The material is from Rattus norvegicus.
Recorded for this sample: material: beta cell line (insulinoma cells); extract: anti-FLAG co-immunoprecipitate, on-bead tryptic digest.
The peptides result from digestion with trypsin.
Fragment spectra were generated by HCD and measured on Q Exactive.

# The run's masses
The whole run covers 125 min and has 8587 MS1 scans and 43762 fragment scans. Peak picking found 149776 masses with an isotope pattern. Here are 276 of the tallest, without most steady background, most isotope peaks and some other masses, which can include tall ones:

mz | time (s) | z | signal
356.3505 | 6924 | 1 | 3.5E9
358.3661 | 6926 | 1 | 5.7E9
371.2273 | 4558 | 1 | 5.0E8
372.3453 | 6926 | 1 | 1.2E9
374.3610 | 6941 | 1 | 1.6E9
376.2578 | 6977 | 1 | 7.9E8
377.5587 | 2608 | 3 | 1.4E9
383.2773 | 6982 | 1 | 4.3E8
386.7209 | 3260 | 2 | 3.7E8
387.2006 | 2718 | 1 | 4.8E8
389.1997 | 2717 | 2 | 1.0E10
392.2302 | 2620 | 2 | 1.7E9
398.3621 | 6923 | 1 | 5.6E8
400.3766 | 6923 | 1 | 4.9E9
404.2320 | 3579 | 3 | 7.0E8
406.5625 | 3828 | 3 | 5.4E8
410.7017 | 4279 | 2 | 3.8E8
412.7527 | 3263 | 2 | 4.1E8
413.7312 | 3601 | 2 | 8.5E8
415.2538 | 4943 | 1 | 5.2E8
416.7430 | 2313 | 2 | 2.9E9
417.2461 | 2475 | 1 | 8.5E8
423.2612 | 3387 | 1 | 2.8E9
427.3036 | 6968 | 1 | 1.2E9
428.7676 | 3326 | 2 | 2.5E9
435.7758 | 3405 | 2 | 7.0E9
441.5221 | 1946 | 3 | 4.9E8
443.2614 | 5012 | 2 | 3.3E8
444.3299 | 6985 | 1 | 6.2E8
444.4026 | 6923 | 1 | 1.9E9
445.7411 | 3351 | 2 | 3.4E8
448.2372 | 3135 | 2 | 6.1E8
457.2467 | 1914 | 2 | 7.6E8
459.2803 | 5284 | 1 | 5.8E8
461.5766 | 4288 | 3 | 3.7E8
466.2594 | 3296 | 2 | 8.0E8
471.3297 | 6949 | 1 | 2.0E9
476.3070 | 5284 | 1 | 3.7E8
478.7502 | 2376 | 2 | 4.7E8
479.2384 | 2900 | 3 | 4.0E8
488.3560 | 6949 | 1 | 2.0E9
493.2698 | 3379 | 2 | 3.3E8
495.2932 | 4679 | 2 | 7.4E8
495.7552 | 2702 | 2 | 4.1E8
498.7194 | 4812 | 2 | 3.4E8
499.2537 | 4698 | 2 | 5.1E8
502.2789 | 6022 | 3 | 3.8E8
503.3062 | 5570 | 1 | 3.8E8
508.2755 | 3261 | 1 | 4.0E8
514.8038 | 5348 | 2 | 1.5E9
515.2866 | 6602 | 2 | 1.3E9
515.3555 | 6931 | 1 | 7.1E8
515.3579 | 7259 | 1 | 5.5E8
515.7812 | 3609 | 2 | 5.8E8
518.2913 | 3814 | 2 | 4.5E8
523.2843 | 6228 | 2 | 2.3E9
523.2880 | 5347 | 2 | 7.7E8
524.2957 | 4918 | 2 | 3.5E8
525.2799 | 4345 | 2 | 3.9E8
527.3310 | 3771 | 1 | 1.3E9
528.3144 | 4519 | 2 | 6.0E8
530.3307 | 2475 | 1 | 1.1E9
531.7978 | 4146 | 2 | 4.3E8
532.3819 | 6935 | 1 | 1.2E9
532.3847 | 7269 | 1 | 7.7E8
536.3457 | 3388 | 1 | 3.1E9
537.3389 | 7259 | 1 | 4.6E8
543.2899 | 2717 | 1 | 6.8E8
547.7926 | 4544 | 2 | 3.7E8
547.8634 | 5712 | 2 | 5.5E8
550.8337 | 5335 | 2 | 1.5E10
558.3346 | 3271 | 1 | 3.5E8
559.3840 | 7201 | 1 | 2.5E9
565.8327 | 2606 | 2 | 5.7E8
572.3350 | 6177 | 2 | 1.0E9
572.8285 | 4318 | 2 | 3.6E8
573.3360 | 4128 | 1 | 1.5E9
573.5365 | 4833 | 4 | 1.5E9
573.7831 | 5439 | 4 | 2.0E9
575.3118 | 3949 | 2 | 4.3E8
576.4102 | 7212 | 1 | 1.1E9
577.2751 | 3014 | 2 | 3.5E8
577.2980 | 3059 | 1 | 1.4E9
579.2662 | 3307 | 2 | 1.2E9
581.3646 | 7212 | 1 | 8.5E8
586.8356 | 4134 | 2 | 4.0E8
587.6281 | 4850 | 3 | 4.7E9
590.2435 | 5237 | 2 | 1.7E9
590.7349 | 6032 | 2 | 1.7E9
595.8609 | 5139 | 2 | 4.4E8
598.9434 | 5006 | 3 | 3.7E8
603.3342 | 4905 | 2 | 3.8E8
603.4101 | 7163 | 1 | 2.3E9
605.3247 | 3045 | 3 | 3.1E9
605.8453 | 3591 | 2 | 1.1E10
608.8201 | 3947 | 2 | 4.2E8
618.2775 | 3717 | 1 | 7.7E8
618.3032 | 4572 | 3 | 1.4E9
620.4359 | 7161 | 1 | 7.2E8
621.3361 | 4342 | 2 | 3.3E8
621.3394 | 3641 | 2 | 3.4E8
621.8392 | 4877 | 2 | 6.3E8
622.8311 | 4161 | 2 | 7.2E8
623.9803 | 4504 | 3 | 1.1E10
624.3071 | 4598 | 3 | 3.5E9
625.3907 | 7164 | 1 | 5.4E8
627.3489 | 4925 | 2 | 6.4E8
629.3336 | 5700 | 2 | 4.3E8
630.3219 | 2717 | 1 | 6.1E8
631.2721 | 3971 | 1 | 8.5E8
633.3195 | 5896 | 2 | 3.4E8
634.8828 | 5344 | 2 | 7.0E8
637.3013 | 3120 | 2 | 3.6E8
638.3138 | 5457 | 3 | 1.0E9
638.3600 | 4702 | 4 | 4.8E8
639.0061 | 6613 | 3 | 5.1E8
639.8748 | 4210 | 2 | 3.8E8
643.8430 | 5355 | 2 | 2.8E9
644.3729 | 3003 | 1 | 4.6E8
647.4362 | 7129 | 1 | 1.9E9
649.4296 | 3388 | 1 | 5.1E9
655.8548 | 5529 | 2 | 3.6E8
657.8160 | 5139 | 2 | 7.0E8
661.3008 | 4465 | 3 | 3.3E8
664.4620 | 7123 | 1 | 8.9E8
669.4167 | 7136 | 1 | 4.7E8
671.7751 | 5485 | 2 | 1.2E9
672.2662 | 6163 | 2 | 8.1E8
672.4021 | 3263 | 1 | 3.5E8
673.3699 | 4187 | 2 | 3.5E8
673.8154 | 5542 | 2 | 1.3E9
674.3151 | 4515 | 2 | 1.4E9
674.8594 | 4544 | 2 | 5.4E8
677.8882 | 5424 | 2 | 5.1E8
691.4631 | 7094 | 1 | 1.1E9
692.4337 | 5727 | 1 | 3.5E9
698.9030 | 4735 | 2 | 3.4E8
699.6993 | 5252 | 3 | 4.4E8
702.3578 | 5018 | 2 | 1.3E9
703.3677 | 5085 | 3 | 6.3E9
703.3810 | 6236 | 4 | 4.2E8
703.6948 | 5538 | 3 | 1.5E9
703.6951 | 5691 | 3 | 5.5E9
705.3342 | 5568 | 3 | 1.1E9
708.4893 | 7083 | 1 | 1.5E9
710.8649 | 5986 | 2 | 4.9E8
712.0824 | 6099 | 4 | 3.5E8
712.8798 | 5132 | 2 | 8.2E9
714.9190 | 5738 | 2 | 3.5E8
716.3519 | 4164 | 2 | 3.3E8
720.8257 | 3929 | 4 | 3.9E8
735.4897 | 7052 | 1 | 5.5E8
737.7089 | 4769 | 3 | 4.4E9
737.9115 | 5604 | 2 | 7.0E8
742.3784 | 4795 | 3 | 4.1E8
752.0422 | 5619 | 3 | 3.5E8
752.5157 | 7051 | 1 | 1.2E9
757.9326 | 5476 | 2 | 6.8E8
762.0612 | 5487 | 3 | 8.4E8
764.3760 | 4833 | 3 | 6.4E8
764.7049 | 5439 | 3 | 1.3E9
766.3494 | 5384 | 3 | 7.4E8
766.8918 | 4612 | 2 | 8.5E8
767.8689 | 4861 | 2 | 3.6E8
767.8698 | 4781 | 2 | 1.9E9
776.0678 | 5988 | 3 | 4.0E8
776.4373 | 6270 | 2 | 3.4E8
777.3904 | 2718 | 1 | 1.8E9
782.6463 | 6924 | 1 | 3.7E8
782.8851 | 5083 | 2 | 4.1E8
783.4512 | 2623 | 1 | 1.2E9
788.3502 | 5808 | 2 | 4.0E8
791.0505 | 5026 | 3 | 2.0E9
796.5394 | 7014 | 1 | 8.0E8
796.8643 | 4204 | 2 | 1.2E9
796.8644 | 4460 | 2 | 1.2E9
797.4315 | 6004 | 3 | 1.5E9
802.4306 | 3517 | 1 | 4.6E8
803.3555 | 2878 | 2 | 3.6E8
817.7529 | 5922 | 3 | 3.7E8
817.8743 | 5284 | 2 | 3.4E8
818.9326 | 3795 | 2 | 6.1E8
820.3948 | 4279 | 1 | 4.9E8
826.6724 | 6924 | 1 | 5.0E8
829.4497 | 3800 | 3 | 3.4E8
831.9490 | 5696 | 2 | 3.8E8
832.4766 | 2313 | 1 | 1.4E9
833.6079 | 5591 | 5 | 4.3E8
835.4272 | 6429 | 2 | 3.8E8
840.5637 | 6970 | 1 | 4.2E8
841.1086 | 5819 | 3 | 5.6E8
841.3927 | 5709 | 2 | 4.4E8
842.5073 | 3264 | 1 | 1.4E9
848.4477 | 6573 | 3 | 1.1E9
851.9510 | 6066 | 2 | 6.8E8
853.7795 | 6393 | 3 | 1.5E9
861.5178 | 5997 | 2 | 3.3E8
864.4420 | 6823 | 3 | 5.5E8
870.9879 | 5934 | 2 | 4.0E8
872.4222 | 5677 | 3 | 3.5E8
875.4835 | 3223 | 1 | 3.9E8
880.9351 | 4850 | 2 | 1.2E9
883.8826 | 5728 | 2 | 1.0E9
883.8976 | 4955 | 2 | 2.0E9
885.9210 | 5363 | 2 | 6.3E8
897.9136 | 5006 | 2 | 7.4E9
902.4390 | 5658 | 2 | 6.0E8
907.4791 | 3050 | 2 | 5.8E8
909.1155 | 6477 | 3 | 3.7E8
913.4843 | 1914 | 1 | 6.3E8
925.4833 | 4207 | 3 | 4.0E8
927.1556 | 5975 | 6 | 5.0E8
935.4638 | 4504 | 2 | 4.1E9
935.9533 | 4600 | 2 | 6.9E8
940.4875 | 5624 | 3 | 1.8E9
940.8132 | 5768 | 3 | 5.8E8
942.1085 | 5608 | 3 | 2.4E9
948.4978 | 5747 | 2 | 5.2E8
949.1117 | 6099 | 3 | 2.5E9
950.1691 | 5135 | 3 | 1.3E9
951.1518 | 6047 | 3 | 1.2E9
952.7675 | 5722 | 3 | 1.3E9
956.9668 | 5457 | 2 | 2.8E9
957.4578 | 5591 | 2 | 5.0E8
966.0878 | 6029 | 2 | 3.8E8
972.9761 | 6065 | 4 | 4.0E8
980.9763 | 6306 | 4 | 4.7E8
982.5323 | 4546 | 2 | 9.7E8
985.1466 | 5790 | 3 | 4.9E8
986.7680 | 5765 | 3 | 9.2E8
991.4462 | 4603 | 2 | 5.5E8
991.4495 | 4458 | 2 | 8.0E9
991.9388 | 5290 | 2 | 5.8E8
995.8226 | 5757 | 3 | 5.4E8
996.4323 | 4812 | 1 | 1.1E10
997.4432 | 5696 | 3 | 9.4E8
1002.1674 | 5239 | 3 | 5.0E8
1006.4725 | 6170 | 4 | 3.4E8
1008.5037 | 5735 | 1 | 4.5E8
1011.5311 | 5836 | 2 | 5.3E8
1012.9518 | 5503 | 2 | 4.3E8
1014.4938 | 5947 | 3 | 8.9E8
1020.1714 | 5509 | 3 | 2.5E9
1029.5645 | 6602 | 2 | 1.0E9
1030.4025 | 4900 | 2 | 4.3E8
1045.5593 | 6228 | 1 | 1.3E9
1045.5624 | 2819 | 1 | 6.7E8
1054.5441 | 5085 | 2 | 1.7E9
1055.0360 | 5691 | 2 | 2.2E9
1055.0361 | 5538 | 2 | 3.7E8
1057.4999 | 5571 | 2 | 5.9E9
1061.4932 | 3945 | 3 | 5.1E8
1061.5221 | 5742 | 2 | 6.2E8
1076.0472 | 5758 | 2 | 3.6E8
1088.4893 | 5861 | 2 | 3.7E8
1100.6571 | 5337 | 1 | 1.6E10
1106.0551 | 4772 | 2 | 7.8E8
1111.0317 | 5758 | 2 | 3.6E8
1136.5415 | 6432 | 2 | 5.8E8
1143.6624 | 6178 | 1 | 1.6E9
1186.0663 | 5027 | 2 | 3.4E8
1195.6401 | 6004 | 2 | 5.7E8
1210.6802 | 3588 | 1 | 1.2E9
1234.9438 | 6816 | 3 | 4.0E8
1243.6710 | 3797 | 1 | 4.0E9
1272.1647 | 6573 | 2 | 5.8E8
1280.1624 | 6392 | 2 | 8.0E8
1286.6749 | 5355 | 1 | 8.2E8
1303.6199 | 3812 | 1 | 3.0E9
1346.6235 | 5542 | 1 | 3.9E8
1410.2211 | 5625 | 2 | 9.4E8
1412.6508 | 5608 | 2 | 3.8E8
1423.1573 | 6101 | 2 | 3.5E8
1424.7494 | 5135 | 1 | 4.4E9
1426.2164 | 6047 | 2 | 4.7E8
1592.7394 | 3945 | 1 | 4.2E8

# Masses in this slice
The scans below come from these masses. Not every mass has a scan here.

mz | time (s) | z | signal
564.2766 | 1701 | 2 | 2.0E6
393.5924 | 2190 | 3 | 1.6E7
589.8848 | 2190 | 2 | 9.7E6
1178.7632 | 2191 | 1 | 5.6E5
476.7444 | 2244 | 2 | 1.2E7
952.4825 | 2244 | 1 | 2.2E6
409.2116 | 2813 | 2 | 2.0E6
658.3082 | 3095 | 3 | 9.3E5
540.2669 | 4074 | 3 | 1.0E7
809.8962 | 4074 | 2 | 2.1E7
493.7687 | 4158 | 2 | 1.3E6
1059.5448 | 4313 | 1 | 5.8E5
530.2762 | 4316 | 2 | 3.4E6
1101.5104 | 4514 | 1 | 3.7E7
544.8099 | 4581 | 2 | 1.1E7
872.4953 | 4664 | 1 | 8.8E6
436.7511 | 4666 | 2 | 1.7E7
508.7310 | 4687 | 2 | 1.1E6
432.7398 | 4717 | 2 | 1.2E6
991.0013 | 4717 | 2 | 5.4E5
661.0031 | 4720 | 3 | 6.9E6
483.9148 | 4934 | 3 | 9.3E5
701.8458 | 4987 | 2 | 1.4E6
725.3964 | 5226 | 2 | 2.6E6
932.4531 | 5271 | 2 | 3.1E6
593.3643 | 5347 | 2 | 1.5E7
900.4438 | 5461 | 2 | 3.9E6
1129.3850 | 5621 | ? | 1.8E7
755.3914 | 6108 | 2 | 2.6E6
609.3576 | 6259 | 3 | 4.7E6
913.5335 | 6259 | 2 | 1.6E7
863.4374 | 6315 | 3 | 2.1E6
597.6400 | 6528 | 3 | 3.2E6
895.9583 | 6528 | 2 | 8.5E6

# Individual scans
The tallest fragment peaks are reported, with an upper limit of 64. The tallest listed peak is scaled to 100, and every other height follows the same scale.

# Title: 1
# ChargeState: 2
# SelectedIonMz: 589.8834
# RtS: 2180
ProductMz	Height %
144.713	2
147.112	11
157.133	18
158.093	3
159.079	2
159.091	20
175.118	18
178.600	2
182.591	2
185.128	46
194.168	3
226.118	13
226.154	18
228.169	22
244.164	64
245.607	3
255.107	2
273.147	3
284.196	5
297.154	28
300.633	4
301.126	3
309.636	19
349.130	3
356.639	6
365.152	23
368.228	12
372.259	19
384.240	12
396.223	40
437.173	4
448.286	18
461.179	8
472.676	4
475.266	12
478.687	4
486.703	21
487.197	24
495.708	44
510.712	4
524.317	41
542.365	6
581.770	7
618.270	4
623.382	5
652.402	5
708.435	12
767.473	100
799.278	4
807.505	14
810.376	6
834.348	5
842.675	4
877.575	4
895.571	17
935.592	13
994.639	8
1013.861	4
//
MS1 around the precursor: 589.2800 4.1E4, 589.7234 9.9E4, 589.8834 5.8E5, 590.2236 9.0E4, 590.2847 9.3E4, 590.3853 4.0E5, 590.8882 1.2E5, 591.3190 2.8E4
Ranking:
- ALVKPQAVKPK 99%
Ion assignments: y1 at 147.112; a2 at 157.133; b2 at 185.128; PQ internal at 226.118; y2-18 at 226.154; VK internal at 228.169; y2 at 244.164; b3 at 284.196; PQA internal at 297.154; y3 at 372.259; y7^2 at 384.240; PQAV internal at 396.223; y8^2 at 448.286; PQAVK internal at 524.317; y5 at 542.365; b7 at 708.435; y7 at 767.473; b8 at 807.505; y8 at 895.571; b9 at 935.592; y9 at 994.639

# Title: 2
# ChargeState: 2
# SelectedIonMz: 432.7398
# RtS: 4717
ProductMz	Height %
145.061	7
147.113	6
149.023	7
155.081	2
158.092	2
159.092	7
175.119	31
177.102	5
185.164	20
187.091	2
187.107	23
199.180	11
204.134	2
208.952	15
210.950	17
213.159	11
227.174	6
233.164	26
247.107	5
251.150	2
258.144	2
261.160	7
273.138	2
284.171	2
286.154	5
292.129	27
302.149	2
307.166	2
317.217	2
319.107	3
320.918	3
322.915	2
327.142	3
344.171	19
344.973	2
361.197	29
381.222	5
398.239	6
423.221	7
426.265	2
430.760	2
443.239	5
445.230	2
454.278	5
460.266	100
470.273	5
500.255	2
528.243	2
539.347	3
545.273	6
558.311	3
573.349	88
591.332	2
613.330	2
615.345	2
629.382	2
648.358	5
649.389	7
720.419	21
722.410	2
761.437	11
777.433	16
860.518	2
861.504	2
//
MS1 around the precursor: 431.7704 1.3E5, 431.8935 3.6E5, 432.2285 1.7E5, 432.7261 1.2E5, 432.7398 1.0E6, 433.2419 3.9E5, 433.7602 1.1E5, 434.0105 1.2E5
Ranking:
- SGFIVWR 95%
Ion assignments: b2 at 145.061; y1-17 at 158.092; immonium W at 159.092; y1 at 175.119; IV-28 internal at 185.164; IV internal at 213.159; FI-28 internal at 233.164; FI internal at 261.160; VW internal at 286.154; b3 at 292.129; y2-17 at 344.171; y2 at 361.197; y3-17 at 443.239; y3 at 460.266; y4 at 573.349; y5 at 720.419; y6 at 777.433

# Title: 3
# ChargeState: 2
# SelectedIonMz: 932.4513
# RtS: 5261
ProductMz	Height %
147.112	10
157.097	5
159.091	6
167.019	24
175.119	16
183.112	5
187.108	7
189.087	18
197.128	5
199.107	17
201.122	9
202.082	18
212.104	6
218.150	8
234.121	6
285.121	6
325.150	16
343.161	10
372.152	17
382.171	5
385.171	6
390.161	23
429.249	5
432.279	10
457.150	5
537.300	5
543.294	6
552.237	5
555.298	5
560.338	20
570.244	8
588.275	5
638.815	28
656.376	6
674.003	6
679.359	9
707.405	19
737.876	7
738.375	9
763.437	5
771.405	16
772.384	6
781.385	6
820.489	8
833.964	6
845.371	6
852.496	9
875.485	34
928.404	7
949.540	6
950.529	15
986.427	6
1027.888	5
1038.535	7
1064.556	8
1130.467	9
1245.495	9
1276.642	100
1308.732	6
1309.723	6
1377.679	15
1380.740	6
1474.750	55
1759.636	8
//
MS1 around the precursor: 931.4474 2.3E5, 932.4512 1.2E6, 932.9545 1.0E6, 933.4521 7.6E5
Ranking:
- TSNSPTPDDELFQTLAK 99%
Ion assignments: y1 at 147.112; b2 at 189.087; PT internal at 199.107; y2-17 at 201.122; SN internal at 202.082; y2 at 218.150; b3-18 at 285.121; b4-18 at 372.152; b4 at 390.161; y4 at 432.279; y5 at 560.338; b6-18 at 570.244; y11^2 at 638.815; y6 at 707.405; y13^2 at 737.876; y13^2 isotope at 738.375; y14-18^2 at 772.384; y14^2 at 781.385; y7 at 820.489; y8 at 949.540; y9 at 1064.556; y11 at 1276.642; y12 at 1377.679; y13 at 1474.750

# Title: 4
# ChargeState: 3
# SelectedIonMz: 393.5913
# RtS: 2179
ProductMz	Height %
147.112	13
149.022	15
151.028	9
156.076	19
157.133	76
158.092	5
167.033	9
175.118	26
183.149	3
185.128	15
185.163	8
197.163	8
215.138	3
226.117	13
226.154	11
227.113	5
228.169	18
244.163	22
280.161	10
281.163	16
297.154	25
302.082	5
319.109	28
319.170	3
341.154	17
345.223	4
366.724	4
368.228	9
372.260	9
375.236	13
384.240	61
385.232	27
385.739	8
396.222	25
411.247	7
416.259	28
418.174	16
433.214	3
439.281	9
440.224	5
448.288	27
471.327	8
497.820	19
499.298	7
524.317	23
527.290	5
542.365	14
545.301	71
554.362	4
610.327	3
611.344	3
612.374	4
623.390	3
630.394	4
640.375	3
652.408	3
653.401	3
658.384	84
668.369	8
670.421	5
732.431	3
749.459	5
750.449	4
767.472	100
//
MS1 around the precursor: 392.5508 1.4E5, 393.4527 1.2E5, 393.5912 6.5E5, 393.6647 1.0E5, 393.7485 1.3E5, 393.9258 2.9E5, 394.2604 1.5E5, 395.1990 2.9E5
Same neutral mass as scan 1, at another charge and at about the same time. The peaks in common include scan 1's b2, y1, y2, y3, y5, y7, y7^2 and y8^2.
Ranking:
- ALVKPQAVKPK 99%
Ion assignments: y1 at 147.112; a2 at 157.133; b2 at 185.128; y2-18 at 226.154; y2 at 244.163; PQA internal at 297.154; y3 at 372.260; y7^2 at 384.240; PQAV internal at 396.222; y8^2 at 448.288; y4 at 471.327; y9^2 at 497.820; PQAVK internal at 524.317; y5 at 542.365; y10^2 at 554.362; y6-17 at 653.401; y6 at 670.421; y7-17 at 750.449; y7 at 767.472

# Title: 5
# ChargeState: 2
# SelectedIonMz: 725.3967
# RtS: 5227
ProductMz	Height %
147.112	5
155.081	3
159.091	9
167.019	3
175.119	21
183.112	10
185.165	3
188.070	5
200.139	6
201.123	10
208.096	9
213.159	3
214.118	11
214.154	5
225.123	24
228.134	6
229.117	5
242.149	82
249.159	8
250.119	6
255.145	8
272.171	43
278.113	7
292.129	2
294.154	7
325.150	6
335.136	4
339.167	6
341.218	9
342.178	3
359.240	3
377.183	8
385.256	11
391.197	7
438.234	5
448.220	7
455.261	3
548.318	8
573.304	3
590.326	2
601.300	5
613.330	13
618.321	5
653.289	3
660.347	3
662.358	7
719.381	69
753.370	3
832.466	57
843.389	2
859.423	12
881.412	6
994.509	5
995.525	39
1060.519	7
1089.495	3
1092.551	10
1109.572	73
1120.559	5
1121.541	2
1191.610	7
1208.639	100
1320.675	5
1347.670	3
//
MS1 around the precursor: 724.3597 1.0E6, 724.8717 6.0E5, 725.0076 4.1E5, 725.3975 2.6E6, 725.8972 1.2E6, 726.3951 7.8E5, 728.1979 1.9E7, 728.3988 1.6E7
Ranking:
- LQVNYLGNYIPR 99%
Ion assignments: y1 at 175.119; QV-28 internal at 200.139; VN internal at 214.118; a2 at 214.154; b2-17 at 225.123; QV internal at 228.134; b2 at 242.149; NY-28 internal at 250.119; y2-17 at 255.145; y2 at 272.171; NY internal at 278.113; GNY internal at 335.136; b3 at 341.218; QVN internal at 342.178; VNY internal at 377.183; y3 at 385.256; NYL internal at 391.197; b4-17 at 438.234; NYLG internal at 448.220; b4 at 455.261; y4 at 548.318; a5 at 590.326; b5-17 at 601.300; b5 at 618.321; y5 at 662.358; y6 at 719.381; y7 at 832.466; y8 at 995.525; y9-17 at 1092.551; y9 at 1109.572; y10-17 at 1191.610; y10 at 1208.639

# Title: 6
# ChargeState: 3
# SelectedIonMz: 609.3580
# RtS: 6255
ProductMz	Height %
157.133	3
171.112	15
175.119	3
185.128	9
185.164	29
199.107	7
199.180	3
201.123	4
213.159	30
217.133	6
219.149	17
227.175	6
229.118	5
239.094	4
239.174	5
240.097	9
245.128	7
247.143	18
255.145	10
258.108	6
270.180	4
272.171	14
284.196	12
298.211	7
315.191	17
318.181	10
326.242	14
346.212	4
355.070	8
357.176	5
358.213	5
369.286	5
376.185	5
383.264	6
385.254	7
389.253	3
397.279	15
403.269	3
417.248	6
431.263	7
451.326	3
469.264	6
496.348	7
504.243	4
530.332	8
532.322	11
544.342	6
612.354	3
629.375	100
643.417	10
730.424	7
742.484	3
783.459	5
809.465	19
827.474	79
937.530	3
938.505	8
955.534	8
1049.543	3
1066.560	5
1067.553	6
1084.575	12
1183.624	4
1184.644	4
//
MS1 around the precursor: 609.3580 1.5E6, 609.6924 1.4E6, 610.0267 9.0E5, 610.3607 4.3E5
Ranking:
- VLLAVFVEQPTPFLPR 99%
Ion assignments: LA-28 internal at 157.133; AV internal at 171.112; y1 at 175.119; LA internal at 185.128; a2 at 185.164; PT internal at 199.107; LL-28 internal at 199.180; VE-28 internal at 201.123; b2 at 213.159; PF-28 internal at 217.133; VF-28 internal at 219.149; LL internal at 227.175; VE internal at 229.118; EQ-18 internal at 240.097; PF internal at 245.128; VF internal at 247.143; y2-17 at 255.145; EQ internal at 258.108; y2 at 272.171; LAV internal at 284.196; LLA internal at 298.211; y5^2 at 315.191; AVF internal at 318.181; b3 at 326.242; VFV internal at 346.212; VEQ internal at 357.176; PFL internal at 358.213; a4 at 369.286; FVE internal at 376.185; y3 at 385.254; b4 at 397.279; AVFV internal at 417.248; LAVF internal at 431.263; y8-18^2 at 469.264; b5 at 496.348; FVEQ internal at 504.243; y4 at 532.322; y5-17 at 612.354; y5 at 629.375; b6 at 643.417; y6 at 730.424; b7 at 742.484; y7-18 at 809.465; y7 at 827.474; y8-18 at 937.530; y8-17 at 938.505; y8 at 955.534; y9-18 at 1066.560; y9-17 at 1067.553; y9 at 1084.575

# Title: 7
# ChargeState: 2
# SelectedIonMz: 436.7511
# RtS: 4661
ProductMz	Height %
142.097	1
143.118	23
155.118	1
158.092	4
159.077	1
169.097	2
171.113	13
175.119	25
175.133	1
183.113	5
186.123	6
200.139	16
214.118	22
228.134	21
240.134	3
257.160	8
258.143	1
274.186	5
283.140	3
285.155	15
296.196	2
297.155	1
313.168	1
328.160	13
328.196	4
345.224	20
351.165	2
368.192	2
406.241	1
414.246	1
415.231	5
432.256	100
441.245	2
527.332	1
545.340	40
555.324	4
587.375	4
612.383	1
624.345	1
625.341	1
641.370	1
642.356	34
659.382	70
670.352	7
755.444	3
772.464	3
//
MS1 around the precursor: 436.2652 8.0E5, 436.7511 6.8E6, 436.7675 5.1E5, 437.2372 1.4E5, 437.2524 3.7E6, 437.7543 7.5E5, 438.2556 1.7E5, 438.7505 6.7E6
Ranking:
- (+43.01)-GLNISAVR 90%
Ion assignments: AV-28 internal at 143.118; y1-17 at 158.092; SA internal at 159.077; AV internal at 171.113; y1 at 175.119; a2 at 186.123; LN-28 internal at 200.139; b2 at 214.118; LN internal at 228.134; SAV-18 internal at 240.134; y2-17 at 257.160; SAV internal at 258.143; y2 at 274.186; b3 at 328.160; y3-17 at 328.196; y3 at 345.224; y4-18 at 414.246; y4-17 at 415.231; y4 at 432.256; b4 at 441.245; y5-18 at 527.332; y5 at 545.340; y6-18 at 641.370; y6-17 at 642.356; y6 at 659.382; y7-17 at 755.444; y7 at 772.464

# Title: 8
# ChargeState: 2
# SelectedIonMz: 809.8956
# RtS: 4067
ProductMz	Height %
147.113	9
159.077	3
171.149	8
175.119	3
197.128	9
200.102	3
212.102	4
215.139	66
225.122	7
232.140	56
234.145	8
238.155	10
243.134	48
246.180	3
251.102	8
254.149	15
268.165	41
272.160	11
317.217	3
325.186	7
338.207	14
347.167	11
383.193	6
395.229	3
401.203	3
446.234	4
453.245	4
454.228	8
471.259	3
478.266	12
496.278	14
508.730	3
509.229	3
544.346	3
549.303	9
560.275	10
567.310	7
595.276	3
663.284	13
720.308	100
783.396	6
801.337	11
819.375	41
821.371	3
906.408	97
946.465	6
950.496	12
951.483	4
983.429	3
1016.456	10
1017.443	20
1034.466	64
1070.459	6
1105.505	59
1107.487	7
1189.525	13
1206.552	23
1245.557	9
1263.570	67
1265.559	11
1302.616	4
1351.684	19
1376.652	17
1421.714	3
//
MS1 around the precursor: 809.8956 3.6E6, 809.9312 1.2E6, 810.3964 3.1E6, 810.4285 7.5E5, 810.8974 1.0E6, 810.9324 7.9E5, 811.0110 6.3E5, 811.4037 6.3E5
Ranking:
- EILGTAQSVGCNVDGR 99%
Ion assignments: GT internal at 159.077; y1 at 175.119; AQ internal at 200.102; a2 at 215.139; b2-18 at 225.122; y2 at 232.140; b2 at 243.134; LGT-18 internal at 254.149; LGT internal at 272.160; b3-18 at 338.207; y3 at 347.167; b4-18 at 395.229; y4 at 446.234; b5-18 at 496.278; y10-18^2 at 508.730; y10-17^2 at 509.229; y5 at 560.275; b6-18 at 567.310; y6 at 663.284; y7 at 720.308; y8 at 819.375; y9 at 906.408; y10-18 at 1016.456; y10-17 at 1017.443; y10 at 1034.466; y11 at 1105.505; y12-17 at 1189.525; y12 at 1206.552; y13-18 at 1245.557; y13 at 1263.570; y14 at 1376.652

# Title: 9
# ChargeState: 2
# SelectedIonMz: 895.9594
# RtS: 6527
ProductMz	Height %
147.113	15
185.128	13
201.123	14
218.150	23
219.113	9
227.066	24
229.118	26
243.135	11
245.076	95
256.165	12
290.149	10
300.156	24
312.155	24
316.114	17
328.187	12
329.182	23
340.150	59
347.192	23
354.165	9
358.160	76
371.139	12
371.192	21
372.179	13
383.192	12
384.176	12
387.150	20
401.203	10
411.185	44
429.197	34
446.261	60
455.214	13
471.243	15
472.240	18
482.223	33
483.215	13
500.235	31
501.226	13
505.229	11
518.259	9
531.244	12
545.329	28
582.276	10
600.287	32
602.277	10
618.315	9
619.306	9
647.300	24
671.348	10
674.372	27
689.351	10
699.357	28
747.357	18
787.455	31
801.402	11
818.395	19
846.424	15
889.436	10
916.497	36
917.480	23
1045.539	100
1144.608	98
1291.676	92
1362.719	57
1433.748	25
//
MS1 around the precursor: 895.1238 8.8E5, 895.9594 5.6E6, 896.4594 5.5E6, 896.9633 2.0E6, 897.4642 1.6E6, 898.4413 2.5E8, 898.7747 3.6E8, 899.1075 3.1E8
Ranking:
- EDLAAFVEELEVVEAK 99%
Ion assignments: y1 at 147.113; LA internal at 185.128; y2-17 at 201.123; y2 at 218.150; AF internal at 219.113; b2-18 at 227.066; DL internal at 229.118; EL internal at 243.135; b2 at 245.076; LAA internal at 256.165; AAF internal at 290.149; DLA internal at 300.156; EVV internal at 328.187; y3-18 at 329.182; b3-18 at 340.150; y3 at 347.192; EEL-18 internal at 354.165; b3 at 358.160; DLAA internal at 371.192; EEL internal at 372.179; a4 at 401.203; b4-18 at 411.185; b4 at 429.197; y4 at 446.261; VEEL internal at 471.243; a5 at 472.240; b5-18 at 482.223; b5 at 500.235; FVEE internal at 505.229; y5 at 545.329; a6 at 619.306; b6 at 647.300; y6 at 674.372; y7 at 787.455; y8 at 916.497; y9 at 1045.539; y10 at 1144.608; y11 at 1291.676; y12 at 1362.719; y13 at 1433.748

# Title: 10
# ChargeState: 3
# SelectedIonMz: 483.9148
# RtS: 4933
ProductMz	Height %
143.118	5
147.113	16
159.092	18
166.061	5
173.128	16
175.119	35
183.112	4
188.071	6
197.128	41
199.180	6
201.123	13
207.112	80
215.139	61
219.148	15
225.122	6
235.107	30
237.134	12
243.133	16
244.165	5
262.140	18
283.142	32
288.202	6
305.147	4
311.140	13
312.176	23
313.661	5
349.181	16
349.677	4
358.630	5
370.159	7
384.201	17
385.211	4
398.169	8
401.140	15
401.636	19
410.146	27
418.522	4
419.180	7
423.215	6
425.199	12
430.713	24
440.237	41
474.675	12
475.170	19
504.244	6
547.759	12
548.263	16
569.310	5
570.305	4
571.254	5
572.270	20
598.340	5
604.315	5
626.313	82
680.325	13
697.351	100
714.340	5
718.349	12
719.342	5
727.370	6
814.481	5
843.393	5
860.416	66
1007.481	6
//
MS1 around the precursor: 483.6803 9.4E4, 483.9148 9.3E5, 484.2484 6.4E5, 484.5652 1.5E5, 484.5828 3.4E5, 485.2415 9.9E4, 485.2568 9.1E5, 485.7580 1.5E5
Ranking:
- ELLSFYAWQHR 99%
Ion assignments: immonium W at 159.092; LS-28 internal at 173.128; y1 at 175.119; LS-18 internal at 183.112; LS internal at 201.123; SF-28 internal at 207.112; a2 at 215.139; b2-18 at 225.122; SF internal at 235.107; b2 at 243.133; FY-28 internal at 283.142; y4-17^2 at 305.147; FY internal at 311.140; y2 at 312.176; y4^2 at 313.661; y5^2 at 349.181; SFY internal at 398.169; y3-17 at 423.215; y6^2 at 430.713; y3 at 440.237; y7^2 at 504.244; y8^2 at 547.759; y8^2 isotope at 548.263; y4 at 626.313; y5-17 at 680.325; y5 at 697.351; y6-17 at 843.393; y6 at 860.416; y7 at 1007.481

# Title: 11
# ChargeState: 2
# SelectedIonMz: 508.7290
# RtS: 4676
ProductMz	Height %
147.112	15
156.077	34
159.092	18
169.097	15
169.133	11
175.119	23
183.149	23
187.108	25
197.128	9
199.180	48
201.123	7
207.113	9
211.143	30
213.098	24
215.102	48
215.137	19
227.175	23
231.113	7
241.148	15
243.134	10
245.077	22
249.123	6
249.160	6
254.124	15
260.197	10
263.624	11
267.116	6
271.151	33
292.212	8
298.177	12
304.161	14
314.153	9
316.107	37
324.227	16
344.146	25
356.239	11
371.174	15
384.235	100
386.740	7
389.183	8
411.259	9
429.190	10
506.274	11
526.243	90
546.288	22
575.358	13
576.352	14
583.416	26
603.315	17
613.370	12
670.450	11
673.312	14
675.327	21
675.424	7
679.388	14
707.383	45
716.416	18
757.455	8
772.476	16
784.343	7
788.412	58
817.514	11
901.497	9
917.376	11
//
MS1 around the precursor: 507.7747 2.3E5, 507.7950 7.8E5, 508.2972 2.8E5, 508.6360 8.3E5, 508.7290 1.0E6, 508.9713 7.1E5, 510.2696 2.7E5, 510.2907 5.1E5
Ranking:
- VDEFPLCGH 99%
Ion assignments: y1 at 156.077; a2 at 187.108; y2 at 213.098; b2 at 215.102; y5^2 at 263.624; PLC internal at 314.153; y3 at 316.107; b3 at 344.146; PLCG internal at 371.174; y4 at 429.190; y5 at 526.243; y6 at 673.312; y7-18 at 784.343; y8 at 917.376

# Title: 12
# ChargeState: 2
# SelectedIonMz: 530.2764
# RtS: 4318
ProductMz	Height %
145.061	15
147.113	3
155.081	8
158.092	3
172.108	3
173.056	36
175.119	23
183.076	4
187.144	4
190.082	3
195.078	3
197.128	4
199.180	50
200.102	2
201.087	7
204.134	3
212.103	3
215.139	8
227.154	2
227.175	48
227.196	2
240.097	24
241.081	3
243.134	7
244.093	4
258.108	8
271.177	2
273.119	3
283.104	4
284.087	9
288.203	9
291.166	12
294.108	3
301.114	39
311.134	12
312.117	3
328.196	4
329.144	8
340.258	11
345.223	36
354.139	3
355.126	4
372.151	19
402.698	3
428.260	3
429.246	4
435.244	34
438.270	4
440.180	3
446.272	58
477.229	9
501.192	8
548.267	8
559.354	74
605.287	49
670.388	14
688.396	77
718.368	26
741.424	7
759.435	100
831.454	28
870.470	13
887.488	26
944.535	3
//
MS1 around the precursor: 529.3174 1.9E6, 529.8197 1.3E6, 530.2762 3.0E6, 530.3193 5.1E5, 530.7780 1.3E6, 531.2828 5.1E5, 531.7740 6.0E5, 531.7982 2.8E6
Ranking:
- (+43.01)-EQAELTGIR 90%
Ion assignments: a1 at 145.061; y1-17 at 158.092; QA-28 internal at 172.108; b1 at 173.056; y1 at 175.119; AE-18 internal at 183.076; LT-28 internal at 187.144; LT-18 internal at 197.128; QA internal at 200.102; AE internal at 201.087; LT internal at 215.139; EL internal at 243.134; y2-17 at 271.177; a2 at 273.119; b2-18 at 283.104; b2-17 at 284.087; y2 at 288.203; b2 at 301.114; QAE-18 internal at 311.134; y3-17 at 328.196; QAE internal at 329.144; y3 at 345.223; b3-18 at 354.139; b3-17 at 355.126; b3 at 372.151; y4-18 at 428.260; y4-17 at 429.246; y8-18^2 at 435.244; y4 at 446.272; b4 at 501.192; y5 at 559.354; y6-18 at 670.388; y6 at 688.396; y7-18 at 741.424; y7 at 759.435; y8-17 at 870.470; y8 at 887.488

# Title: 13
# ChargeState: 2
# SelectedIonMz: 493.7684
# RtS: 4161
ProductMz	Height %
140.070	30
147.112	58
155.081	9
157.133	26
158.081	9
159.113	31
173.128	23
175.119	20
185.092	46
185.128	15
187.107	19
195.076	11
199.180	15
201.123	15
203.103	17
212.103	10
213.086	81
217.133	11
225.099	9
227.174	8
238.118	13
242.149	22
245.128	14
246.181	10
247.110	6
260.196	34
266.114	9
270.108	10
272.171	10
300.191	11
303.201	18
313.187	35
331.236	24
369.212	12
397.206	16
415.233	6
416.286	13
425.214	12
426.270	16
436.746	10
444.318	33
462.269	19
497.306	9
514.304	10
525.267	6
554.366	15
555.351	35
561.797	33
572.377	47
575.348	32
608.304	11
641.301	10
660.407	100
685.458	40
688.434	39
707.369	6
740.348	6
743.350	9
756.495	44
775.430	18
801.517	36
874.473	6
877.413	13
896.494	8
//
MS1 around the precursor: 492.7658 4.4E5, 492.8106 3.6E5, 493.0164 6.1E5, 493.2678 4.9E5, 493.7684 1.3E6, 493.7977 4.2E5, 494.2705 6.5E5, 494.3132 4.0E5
Ranking:
- GGPDPFLGVK 99%
Ion assignments: y1 at 147.112; b3 at 212.103; y2 at 246.181; y3 at 303.201; y4 at 416.286; y8^2 at 436.746; y6 at 660.407; y7 at 775.430
Apparently also in the isolation window: SVILISTVR/2 at m/z 494.31, with y1 at 175.119; b2 at 187.107; b3 at 300.191; y4 at 462.269; y5 at 575.348; y6 at 688.434; y7 at 801.517

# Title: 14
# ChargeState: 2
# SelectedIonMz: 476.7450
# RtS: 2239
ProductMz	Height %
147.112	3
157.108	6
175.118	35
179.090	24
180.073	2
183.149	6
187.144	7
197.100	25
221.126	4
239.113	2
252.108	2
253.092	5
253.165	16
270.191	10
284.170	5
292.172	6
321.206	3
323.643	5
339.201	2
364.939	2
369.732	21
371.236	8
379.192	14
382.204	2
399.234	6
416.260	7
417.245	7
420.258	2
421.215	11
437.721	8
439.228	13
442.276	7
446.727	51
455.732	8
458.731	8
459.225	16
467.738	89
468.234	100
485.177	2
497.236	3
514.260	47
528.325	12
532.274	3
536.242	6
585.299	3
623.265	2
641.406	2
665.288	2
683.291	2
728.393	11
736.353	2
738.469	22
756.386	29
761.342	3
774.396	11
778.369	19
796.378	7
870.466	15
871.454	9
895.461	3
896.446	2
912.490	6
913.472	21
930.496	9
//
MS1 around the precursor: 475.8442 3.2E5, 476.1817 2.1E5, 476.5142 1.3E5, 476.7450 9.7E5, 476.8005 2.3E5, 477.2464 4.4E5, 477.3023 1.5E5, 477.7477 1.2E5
Ranking:
- LREDLER and a sodium ion in place of a proton (+21.982 Da), position not fixed by the fragments 85%
Ion assignments: y1-18 at 157.108; y1 at 175.118; b2-17 at 253.165; b2 at 270.191; a3 at 371.236; b3-17 at 382.204; b3 at 399.234; y3-18 at 421.215; y3 at 439.228; prec-18^2 at 467.738; prec-17^2 at 468.234; b4-17 at 497.236; b4 at 514.260; y4-18 at 536.242; y5-18 at 665.288; y5 at 683.291; b6-17 at 761.342; b6 at 778.369

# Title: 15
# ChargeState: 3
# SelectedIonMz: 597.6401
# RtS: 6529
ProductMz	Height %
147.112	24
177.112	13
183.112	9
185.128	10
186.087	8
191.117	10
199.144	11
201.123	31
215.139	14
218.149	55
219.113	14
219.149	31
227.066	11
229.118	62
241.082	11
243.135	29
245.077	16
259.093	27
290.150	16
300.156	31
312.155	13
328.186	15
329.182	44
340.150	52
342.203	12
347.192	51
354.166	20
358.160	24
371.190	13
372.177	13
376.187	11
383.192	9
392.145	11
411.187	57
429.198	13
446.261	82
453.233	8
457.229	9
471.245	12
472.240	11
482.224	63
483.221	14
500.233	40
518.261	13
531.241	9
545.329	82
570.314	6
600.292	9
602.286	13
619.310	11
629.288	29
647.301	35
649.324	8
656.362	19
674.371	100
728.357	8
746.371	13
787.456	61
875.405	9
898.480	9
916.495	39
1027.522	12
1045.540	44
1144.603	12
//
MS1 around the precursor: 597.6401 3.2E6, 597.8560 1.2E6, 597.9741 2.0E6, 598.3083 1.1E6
The same neutral mass as scan 9, at another charge and at about the same time. The peaks in common include scan 9's y3, y4, y5, y6, y7, y8, y9 and y10.
Ranking:
- EDLAAFVEELEVVEAK 99%
Ion assignments: y1 at 147.112; LA internal at 185.128; AF-28 internal at 191.117; VV internal at 199.144; y2-17 at 201.123; EL-28 internal at 215.139; y2 at 218.149; AF internal at 219.113; b2-18 at 227.066; DL internal at 229.118; EE-18 internal at 241.082; EL internal at 243.135; b2 at 245.077; EE internal at 259.093; AAF internal at 290.150; DLA internal at 300.156; EVV internal at 328.186; y3-18 at 329.182; b3-18 at 340.150; LEV internal at 342.203; y3 at 347.192; EEL-18 internal at 354.166; b3 at 358.160; DLAA internal at 371.190; EEL internal at 372.177; FVE internal at 376.187; b4-18 at 411.187; b4 at 429.198; y4 at 446.261; EVVE internal at 457.229; VEEL internal at 471.245; a5 at 472.240; b5-18 at 482.224; b5 at 500.233; y5 at 545.329; a6 at 619.310; b6-18 at 629.288; b6 at 647.301; y6-18 at 656.362; y6 at 674.371; b7-18 at 728.357; b7 at 746.371; y7 at 787.456; b8 at 875.405; y8-18 at 898.480; y8 at 916.495; y9-18 at 1027.522; y9 at 1045.540; y10 at 1144.603

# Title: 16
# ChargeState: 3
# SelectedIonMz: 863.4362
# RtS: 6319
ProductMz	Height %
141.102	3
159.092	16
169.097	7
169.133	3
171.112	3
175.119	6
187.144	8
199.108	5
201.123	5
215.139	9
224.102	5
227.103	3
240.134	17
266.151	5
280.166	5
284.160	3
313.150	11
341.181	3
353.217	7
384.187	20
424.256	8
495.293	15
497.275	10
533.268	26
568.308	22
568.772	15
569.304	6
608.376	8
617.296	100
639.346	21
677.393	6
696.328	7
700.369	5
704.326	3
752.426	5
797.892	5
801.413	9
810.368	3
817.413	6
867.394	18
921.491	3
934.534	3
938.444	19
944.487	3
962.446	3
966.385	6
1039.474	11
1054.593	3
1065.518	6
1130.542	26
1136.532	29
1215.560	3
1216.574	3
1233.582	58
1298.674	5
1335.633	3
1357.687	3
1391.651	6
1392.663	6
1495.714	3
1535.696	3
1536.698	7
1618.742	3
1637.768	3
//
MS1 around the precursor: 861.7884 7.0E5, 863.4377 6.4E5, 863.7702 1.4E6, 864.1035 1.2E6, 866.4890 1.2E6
Ranking:
- (+43.01)-TPAALAALSLTGSGTPPTAGNYPSSSR 90%
Ion assignments: PA-28 internal at 141.102; PA internal at 169.097; TP-28 internal at 171.112; y1 at 175.119; LT-28 internal at 187.144; TP internal at 199.108; LS internal at 201.123; LT internal at 215.139; b2-18 at 224.102; PAA internal at 240.134; b3 at 313.150; PAAL internal at 353.217; b4 at 384.187; PAALA internal at 424.256; PAALAA internal at 495.293; b5 at 497.275; y5 at 533.268; b6 at 568.308; y11^2 at 568.772; y12^2 at 617.296; b7 at 639.346; y6 at 696.328; b8 at 752.426; y7 at 810.368; y8 at 867.394; b10-18 at 934.534; y10 at 1039.474; y11 at 1136.532; y12-18 at 1215.560; y12 at 1233.582; y14 at 1391.651; y14 isotope at 1392.663; y16 at 1535.696; y17-18 at 1618.742

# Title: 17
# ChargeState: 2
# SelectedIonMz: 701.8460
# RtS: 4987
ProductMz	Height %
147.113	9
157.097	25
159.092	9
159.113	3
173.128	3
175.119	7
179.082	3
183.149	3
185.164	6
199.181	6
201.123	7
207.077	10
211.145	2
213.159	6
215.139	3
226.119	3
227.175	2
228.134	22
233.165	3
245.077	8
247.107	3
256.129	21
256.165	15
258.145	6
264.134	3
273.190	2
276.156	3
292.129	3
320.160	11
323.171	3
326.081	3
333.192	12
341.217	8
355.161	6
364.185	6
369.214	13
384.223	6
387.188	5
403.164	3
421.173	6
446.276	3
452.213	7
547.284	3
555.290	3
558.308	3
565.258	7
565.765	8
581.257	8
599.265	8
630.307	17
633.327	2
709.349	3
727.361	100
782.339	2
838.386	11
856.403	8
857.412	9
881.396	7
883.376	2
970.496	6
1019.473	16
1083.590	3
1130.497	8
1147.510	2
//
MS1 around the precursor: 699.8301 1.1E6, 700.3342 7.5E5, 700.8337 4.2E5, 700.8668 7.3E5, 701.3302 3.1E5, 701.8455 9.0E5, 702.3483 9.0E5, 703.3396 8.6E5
Ranking:
- (+43.01)-LVQYEPPQEEK 90%
Ion assignments: y1 at 147.113; b1 at 157.097; PQ internal at 226.119; VQ internal at 228.134; b2 at 256.165; y2-18 at 258.145; QY-28 internal at 264.134; y2 at 276.156; QY internal at 292.129; PPQ internal at 323.171; PQE internal at 355.161; y6^2 at 364.185; b3 at 384.223; y3-18 at 387.188; QYE internal at 421.173; EPPQ internal at 452.213; b4 at 547.284; y9-18^2 at 565.258; y9-18^2 isotope at 565.765; PPQEE internal at 581.257; y5 at 630.307; y6-18 at 709.349; y6 at 727.361; y7-18 at 838.386; y7 at 856.403; y8 at 1019.473; y9-17 at 1130.497; y9 at 1147.510

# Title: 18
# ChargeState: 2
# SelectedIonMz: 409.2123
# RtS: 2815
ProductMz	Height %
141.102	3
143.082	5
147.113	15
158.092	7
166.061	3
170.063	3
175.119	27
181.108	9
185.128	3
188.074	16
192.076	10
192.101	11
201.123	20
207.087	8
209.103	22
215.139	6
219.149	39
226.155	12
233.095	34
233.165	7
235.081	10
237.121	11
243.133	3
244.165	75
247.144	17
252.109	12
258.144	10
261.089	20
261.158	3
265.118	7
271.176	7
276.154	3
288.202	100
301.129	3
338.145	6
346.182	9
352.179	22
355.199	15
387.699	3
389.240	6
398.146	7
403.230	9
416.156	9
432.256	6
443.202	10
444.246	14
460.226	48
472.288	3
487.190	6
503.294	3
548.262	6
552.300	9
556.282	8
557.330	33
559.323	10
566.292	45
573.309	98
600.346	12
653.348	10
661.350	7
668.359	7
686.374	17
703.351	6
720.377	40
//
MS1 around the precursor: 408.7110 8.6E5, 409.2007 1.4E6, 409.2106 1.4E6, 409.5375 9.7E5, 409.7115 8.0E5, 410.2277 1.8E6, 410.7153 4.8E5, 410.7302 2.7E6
Ranking:
- MEIAEPK 90%
Ion assignments: y1 at 147.113; y2-18 at 226.155; a2 at 233.095; y2 at 244.165; b2 at 261.089; a3 at 346.182; y3-18 at 355.199; y4 at 444.246; y5 at 557.330; y6-18 at 668.359; y6 at 686.374

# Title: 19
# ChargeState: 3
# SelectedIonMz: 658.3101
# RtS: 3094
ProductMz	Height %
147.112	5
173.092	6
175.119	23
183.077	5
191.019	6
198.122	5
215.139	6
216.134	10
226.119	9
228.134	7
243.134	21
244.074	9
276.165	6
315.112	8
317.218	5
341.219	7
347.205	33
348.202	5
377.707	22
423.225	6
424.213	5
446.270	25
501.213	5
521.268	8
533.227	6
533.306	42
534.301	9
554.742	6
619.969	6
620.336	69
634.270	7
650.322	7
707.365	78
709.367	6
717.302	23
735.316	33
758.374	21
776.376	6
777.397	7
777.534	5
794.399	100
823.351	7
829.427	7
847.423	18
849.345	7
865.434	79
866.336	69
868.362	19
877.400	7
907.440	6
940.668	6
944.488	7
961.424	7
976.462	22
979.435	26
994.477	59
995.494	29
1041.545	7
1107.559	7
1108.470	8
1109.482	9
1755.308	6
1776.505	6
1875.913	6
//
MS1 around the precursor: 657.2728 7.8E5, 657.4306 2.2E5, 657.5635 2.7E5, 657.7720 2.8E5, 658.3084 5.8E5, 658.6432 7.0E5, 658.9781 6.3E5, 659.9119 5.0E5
Ranking:
- SKSDSETMIEASSSSVATR 99%
Ion assignments: AT internal at 173.092; y1 at 175.119; b2-18 at 198.122; IE-28 internal at 215.139; b2 at 216.134; IE internal at 243.134; y2 at 276.165; y3 at 347.205; y9-18^2 at 424.213; y4 at 446.270; y5 at 533.306; b10^2 at 554.742; y6 at 620.336; b6 at 634.270; y7 at 707.365; b7-18 at 717.302; b7 at 735.316; y8-18 at 776.376; y8 at 794.399; y9-18 at 847.423; y9 at 865.434; b9-18 at 961.424; y10-18 at 976.462; b9 at 979.435; y10 at 994.477; y11 at 1107.559; b10 at 1108.470; b10 isotope at 1109.482

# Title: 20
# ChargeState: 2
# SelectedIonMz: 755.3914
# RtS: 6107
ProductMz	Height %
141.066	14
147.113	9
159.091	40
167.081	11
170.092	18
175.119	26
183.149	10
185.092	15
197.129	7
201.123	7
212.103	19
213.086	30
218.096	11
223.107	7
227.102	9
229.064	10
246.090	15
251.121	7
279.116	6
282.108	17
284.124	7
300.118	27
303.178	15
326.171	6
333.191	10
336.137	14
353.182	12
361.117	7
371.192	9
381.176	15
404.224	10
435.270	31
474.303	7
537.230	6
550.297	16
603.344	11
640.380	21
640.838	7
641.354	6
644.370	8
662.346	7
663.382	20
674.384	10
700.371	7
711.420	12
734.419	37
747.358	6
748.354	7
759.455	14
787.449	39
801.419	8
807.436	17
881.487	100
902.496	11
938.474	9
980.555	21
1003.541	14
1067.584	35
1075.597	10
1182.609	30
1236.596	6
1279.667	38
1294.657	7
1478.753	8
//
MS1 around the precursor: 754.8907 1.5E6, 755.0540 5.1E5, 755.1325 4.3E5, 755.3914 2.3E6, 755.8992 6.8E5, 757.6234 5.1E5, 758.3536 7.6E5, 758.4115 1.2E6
Ranking:
- GTAPDSVFALDFLR selected as M+1 99%
Ion assignments: b2-18 at 141.066; y1 at 175.119; b3-18 at 212.103; PDS-18 internal at 282.108; APD internal at 284.124; PDS internal at 300.118; y3 at 435.270; y4 at 550.297; y5 at 663.382; y6 at 734.419; y7 at 881.487; y8 at 980.555; y9 at 1067.584; y10 at 1182.609; y11 at 1279.667

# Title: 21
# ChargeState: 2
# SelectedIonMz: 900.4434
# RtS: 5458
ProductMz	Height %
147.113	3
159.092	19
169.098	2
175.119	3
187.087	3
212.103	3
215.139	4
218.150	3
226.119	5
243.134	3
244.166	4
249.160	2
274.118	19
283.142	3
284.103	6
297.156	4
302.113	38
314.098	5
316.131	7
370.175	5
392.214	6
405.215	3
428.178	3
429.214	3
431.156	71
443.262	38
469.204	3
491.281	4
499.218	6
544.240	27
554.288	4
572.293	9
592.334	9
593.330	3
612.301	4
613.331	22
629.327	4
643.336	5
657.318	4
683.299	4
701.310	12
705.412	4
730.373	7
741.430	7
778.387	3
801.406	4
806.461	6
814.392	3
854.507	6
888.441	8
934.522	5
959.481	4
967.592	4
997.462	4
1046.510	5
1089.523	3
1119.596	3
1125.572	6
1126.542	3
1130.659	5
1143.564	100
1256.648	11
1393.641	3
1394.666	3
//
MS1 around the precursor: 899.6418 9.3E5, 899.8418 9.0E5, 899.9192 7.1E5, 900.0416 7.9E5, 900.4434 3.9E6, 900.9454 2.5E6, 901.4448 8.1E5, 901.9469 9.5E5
Ranking:
- DWELLPSASASAEPQAK 99%
Ion assignments: y1 at 147.113; immonium W at 159.092; EL-28 internal at 215.139; y2 at 218.150; PQ internal at 226.119; EL internal at 243.134; a2 at 274.118; b2-18 at 284.103; PQA internal at 297.156; b2 at 302.113; WE internal at 316.131; WEL internal at 429.214; b3 at 431.156; y4 at 443.262; b4 at 544.240; y5-18 at 554.288; a5 at 629.327; y6 at 643.336; b5 at 657.318; y7 at 730.373; y8 at 801.406; y9 at 888.441; y10 at 959.481; y11 at 1046.510; y12-17 at 1126.542; y12 at 1143.564; y13 at 1256.648

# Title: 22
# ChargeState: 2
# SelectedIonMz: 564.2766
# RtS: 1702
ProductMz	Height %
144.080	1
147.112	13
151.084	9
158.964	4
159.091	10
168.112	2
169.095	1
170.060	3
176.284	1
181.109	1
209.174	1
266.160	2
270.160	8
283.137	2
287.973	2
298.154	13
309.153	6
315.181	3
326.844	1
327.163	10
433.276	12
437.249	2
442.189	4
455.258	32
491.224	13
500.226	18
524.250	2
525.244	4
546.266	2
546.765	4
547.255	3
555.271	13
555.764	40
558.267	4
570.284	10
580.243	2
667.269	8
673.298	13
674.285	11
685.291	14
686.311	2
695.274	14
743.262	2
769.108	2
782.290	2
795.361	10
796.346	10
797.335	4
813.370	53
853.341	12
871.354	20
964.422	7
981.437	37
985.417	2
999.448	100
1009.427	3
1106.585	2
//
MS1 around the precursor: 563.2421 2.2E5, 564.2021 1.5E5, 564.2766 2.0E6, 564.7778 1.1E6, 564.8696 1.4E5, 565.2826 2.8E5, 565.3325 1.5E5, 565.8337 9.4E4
Ranking:
- KWQDDTGKK with a sodium ion in place of a proton (+21.982 Da); the site is not settled 90%
Ion assignments: y1 at 147.112; immonium W at 159.091; b2-17 at 298.154; b2 at 315.181; y4 at 433.276; b8^2 at 491.224; y8^2 at 500.226; prec-18^2 at 555.271; prec-17^2 at 555.764; b4 at 558.267; y5 at 570.284; b5 at 695.274; y7-18 at 795.361; y7-17 at 796.346; y7 at 813.370; b7 at 853.341; b8 at 981.437; y8 at 999.448

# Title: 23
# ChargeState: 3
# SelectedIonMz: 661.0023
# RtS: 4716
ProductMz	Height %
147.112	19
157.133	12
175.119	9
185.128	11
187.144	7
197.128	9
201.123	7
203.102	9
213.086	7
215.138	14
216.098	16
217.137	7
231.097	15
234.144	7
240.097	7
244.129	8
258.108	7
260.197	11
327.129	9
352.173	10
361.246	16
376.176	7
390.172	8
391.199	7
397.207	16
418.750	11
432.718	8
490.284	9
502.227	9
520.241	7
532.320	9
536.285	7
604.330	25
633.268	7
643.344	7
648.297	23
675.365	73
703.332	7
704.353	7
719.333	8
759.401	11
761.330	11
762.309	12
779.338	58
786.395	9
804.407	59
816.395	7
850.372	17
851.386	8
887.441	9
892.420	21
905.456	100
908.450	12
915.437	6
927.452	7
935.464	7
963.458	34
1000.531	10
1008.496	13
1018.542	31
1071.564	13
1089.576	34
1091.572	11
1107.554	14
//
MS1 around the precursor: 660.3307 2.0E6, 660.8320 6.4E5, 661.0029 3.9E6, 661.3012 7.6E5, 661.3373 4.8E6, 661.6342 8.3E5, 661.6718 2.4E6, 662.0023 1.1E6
Ranking:
- FDKEQMIALTEANETLK 99%
Ion assignments: y1 at 147.112; IA-28 internal at 157.133; IA internal at 185.128; LT-28 internal at 187.144; LT-18 internal at 197.128; TE-28 internal at 203.102; TE-18 internal at 213.086; LT internal at 215.138; TE internal at 231.097; EQ-18 internal at 240.097; DK internal at 244.129; EQ internal at 258.108; y2 at 260.197; y3 at 361.246; b6^2 at 390.172; b3 at 391.199; y4 at 490.284; b4-18 at 502.227; b4 at 520.241; y10-18^2 at 536.285; y5 at 604.330; b5 at 648.297; y6 at 675.365; b6-18 at 761.330; b6-17 at 762.309; b6 at 779.338; y7-18 at 786.395; y7 at 804.407; y8-18 at 887.441; b7 at 892.420; y8 at 905.456; a8 at 935.464; b8 at 963.458; y9-18 at 1000.531; y9 at 1018.542; y10-18 at 1071.564; y10 at 1089.576

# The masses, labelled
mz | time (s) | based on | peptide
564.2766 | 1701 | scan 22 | KWQDDTGKK with a sodium ion in place of a proton (+21.982 Da); the site is not settled
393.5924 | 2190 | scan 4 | ALVKPQAVKPK
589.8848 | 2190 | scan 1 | ALVKPQAVKPK
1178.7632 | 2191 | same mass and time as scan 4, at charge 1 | ALVKPQAVKPK
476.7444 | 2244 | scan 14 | LREDLER plus a sodium ion in place of a proton (+21.982 Da), site not determined
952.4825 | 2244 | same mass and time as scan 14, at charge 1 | LREDLER with a sodium ion in place of a proton (+21.982 Da); the site is not settled
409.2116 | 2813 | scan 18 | MEIAEPK
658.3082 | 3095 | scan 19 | SKSDSETMIEASSSSVATR
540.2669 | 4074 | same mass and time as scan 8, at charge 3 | EILGTAQSVGCNVDGR
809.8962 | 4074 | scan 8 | EILGTAQSVGCNVDGR
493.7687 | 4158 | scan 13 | GGPDPFLGVK
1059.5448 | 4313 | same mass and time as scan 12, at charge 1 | (+43.01)-EQAELTGIR
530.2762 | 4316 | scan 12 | (+43.01)-EQAELTGIR
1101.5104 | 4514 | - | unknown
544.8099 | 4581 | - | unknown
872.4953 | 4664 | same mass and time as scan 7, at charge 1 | (+43.01)-GLNISAVR
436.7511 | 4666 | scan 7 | (+43.01)-GLNISAVR
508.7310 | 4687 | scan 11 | VDEFPLCGH
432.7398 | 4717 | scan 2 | SGFIVWR
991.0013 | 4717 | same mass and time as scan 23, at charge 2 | FDKEQMIALTEANETLK
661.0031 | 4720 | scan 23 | FDKEQMIALTEANETLK
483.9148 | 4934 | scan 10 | ELLSFYAWQHR
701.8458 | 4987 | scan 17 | (+43.01)-LVQYEPPQEEK
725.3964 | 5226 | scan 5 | LQVNYLGNYIPR
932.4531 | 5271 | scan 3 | TSNSPTPDDELFQTLAK
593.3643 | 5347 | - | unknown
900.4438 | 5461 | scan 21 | DWELLPSASASAEPQAK
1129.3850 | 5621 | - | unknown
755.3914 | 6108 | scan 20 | GTAPDSVFALDFLR selected as M+1
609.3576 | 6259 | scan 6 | VLLAVFVEQPTPFLPR
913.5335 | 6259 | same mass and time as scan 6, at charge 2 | VLLAVFVEQPTPFLPR
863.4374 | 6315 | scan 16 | (+43.01)-TPAALAALSLTGSGTPPTAGNYPSSSR
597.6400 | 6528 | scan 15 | EDLAAFVEELEVVEAK
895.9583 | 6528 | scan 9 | EDLAAFVEELEVVEAK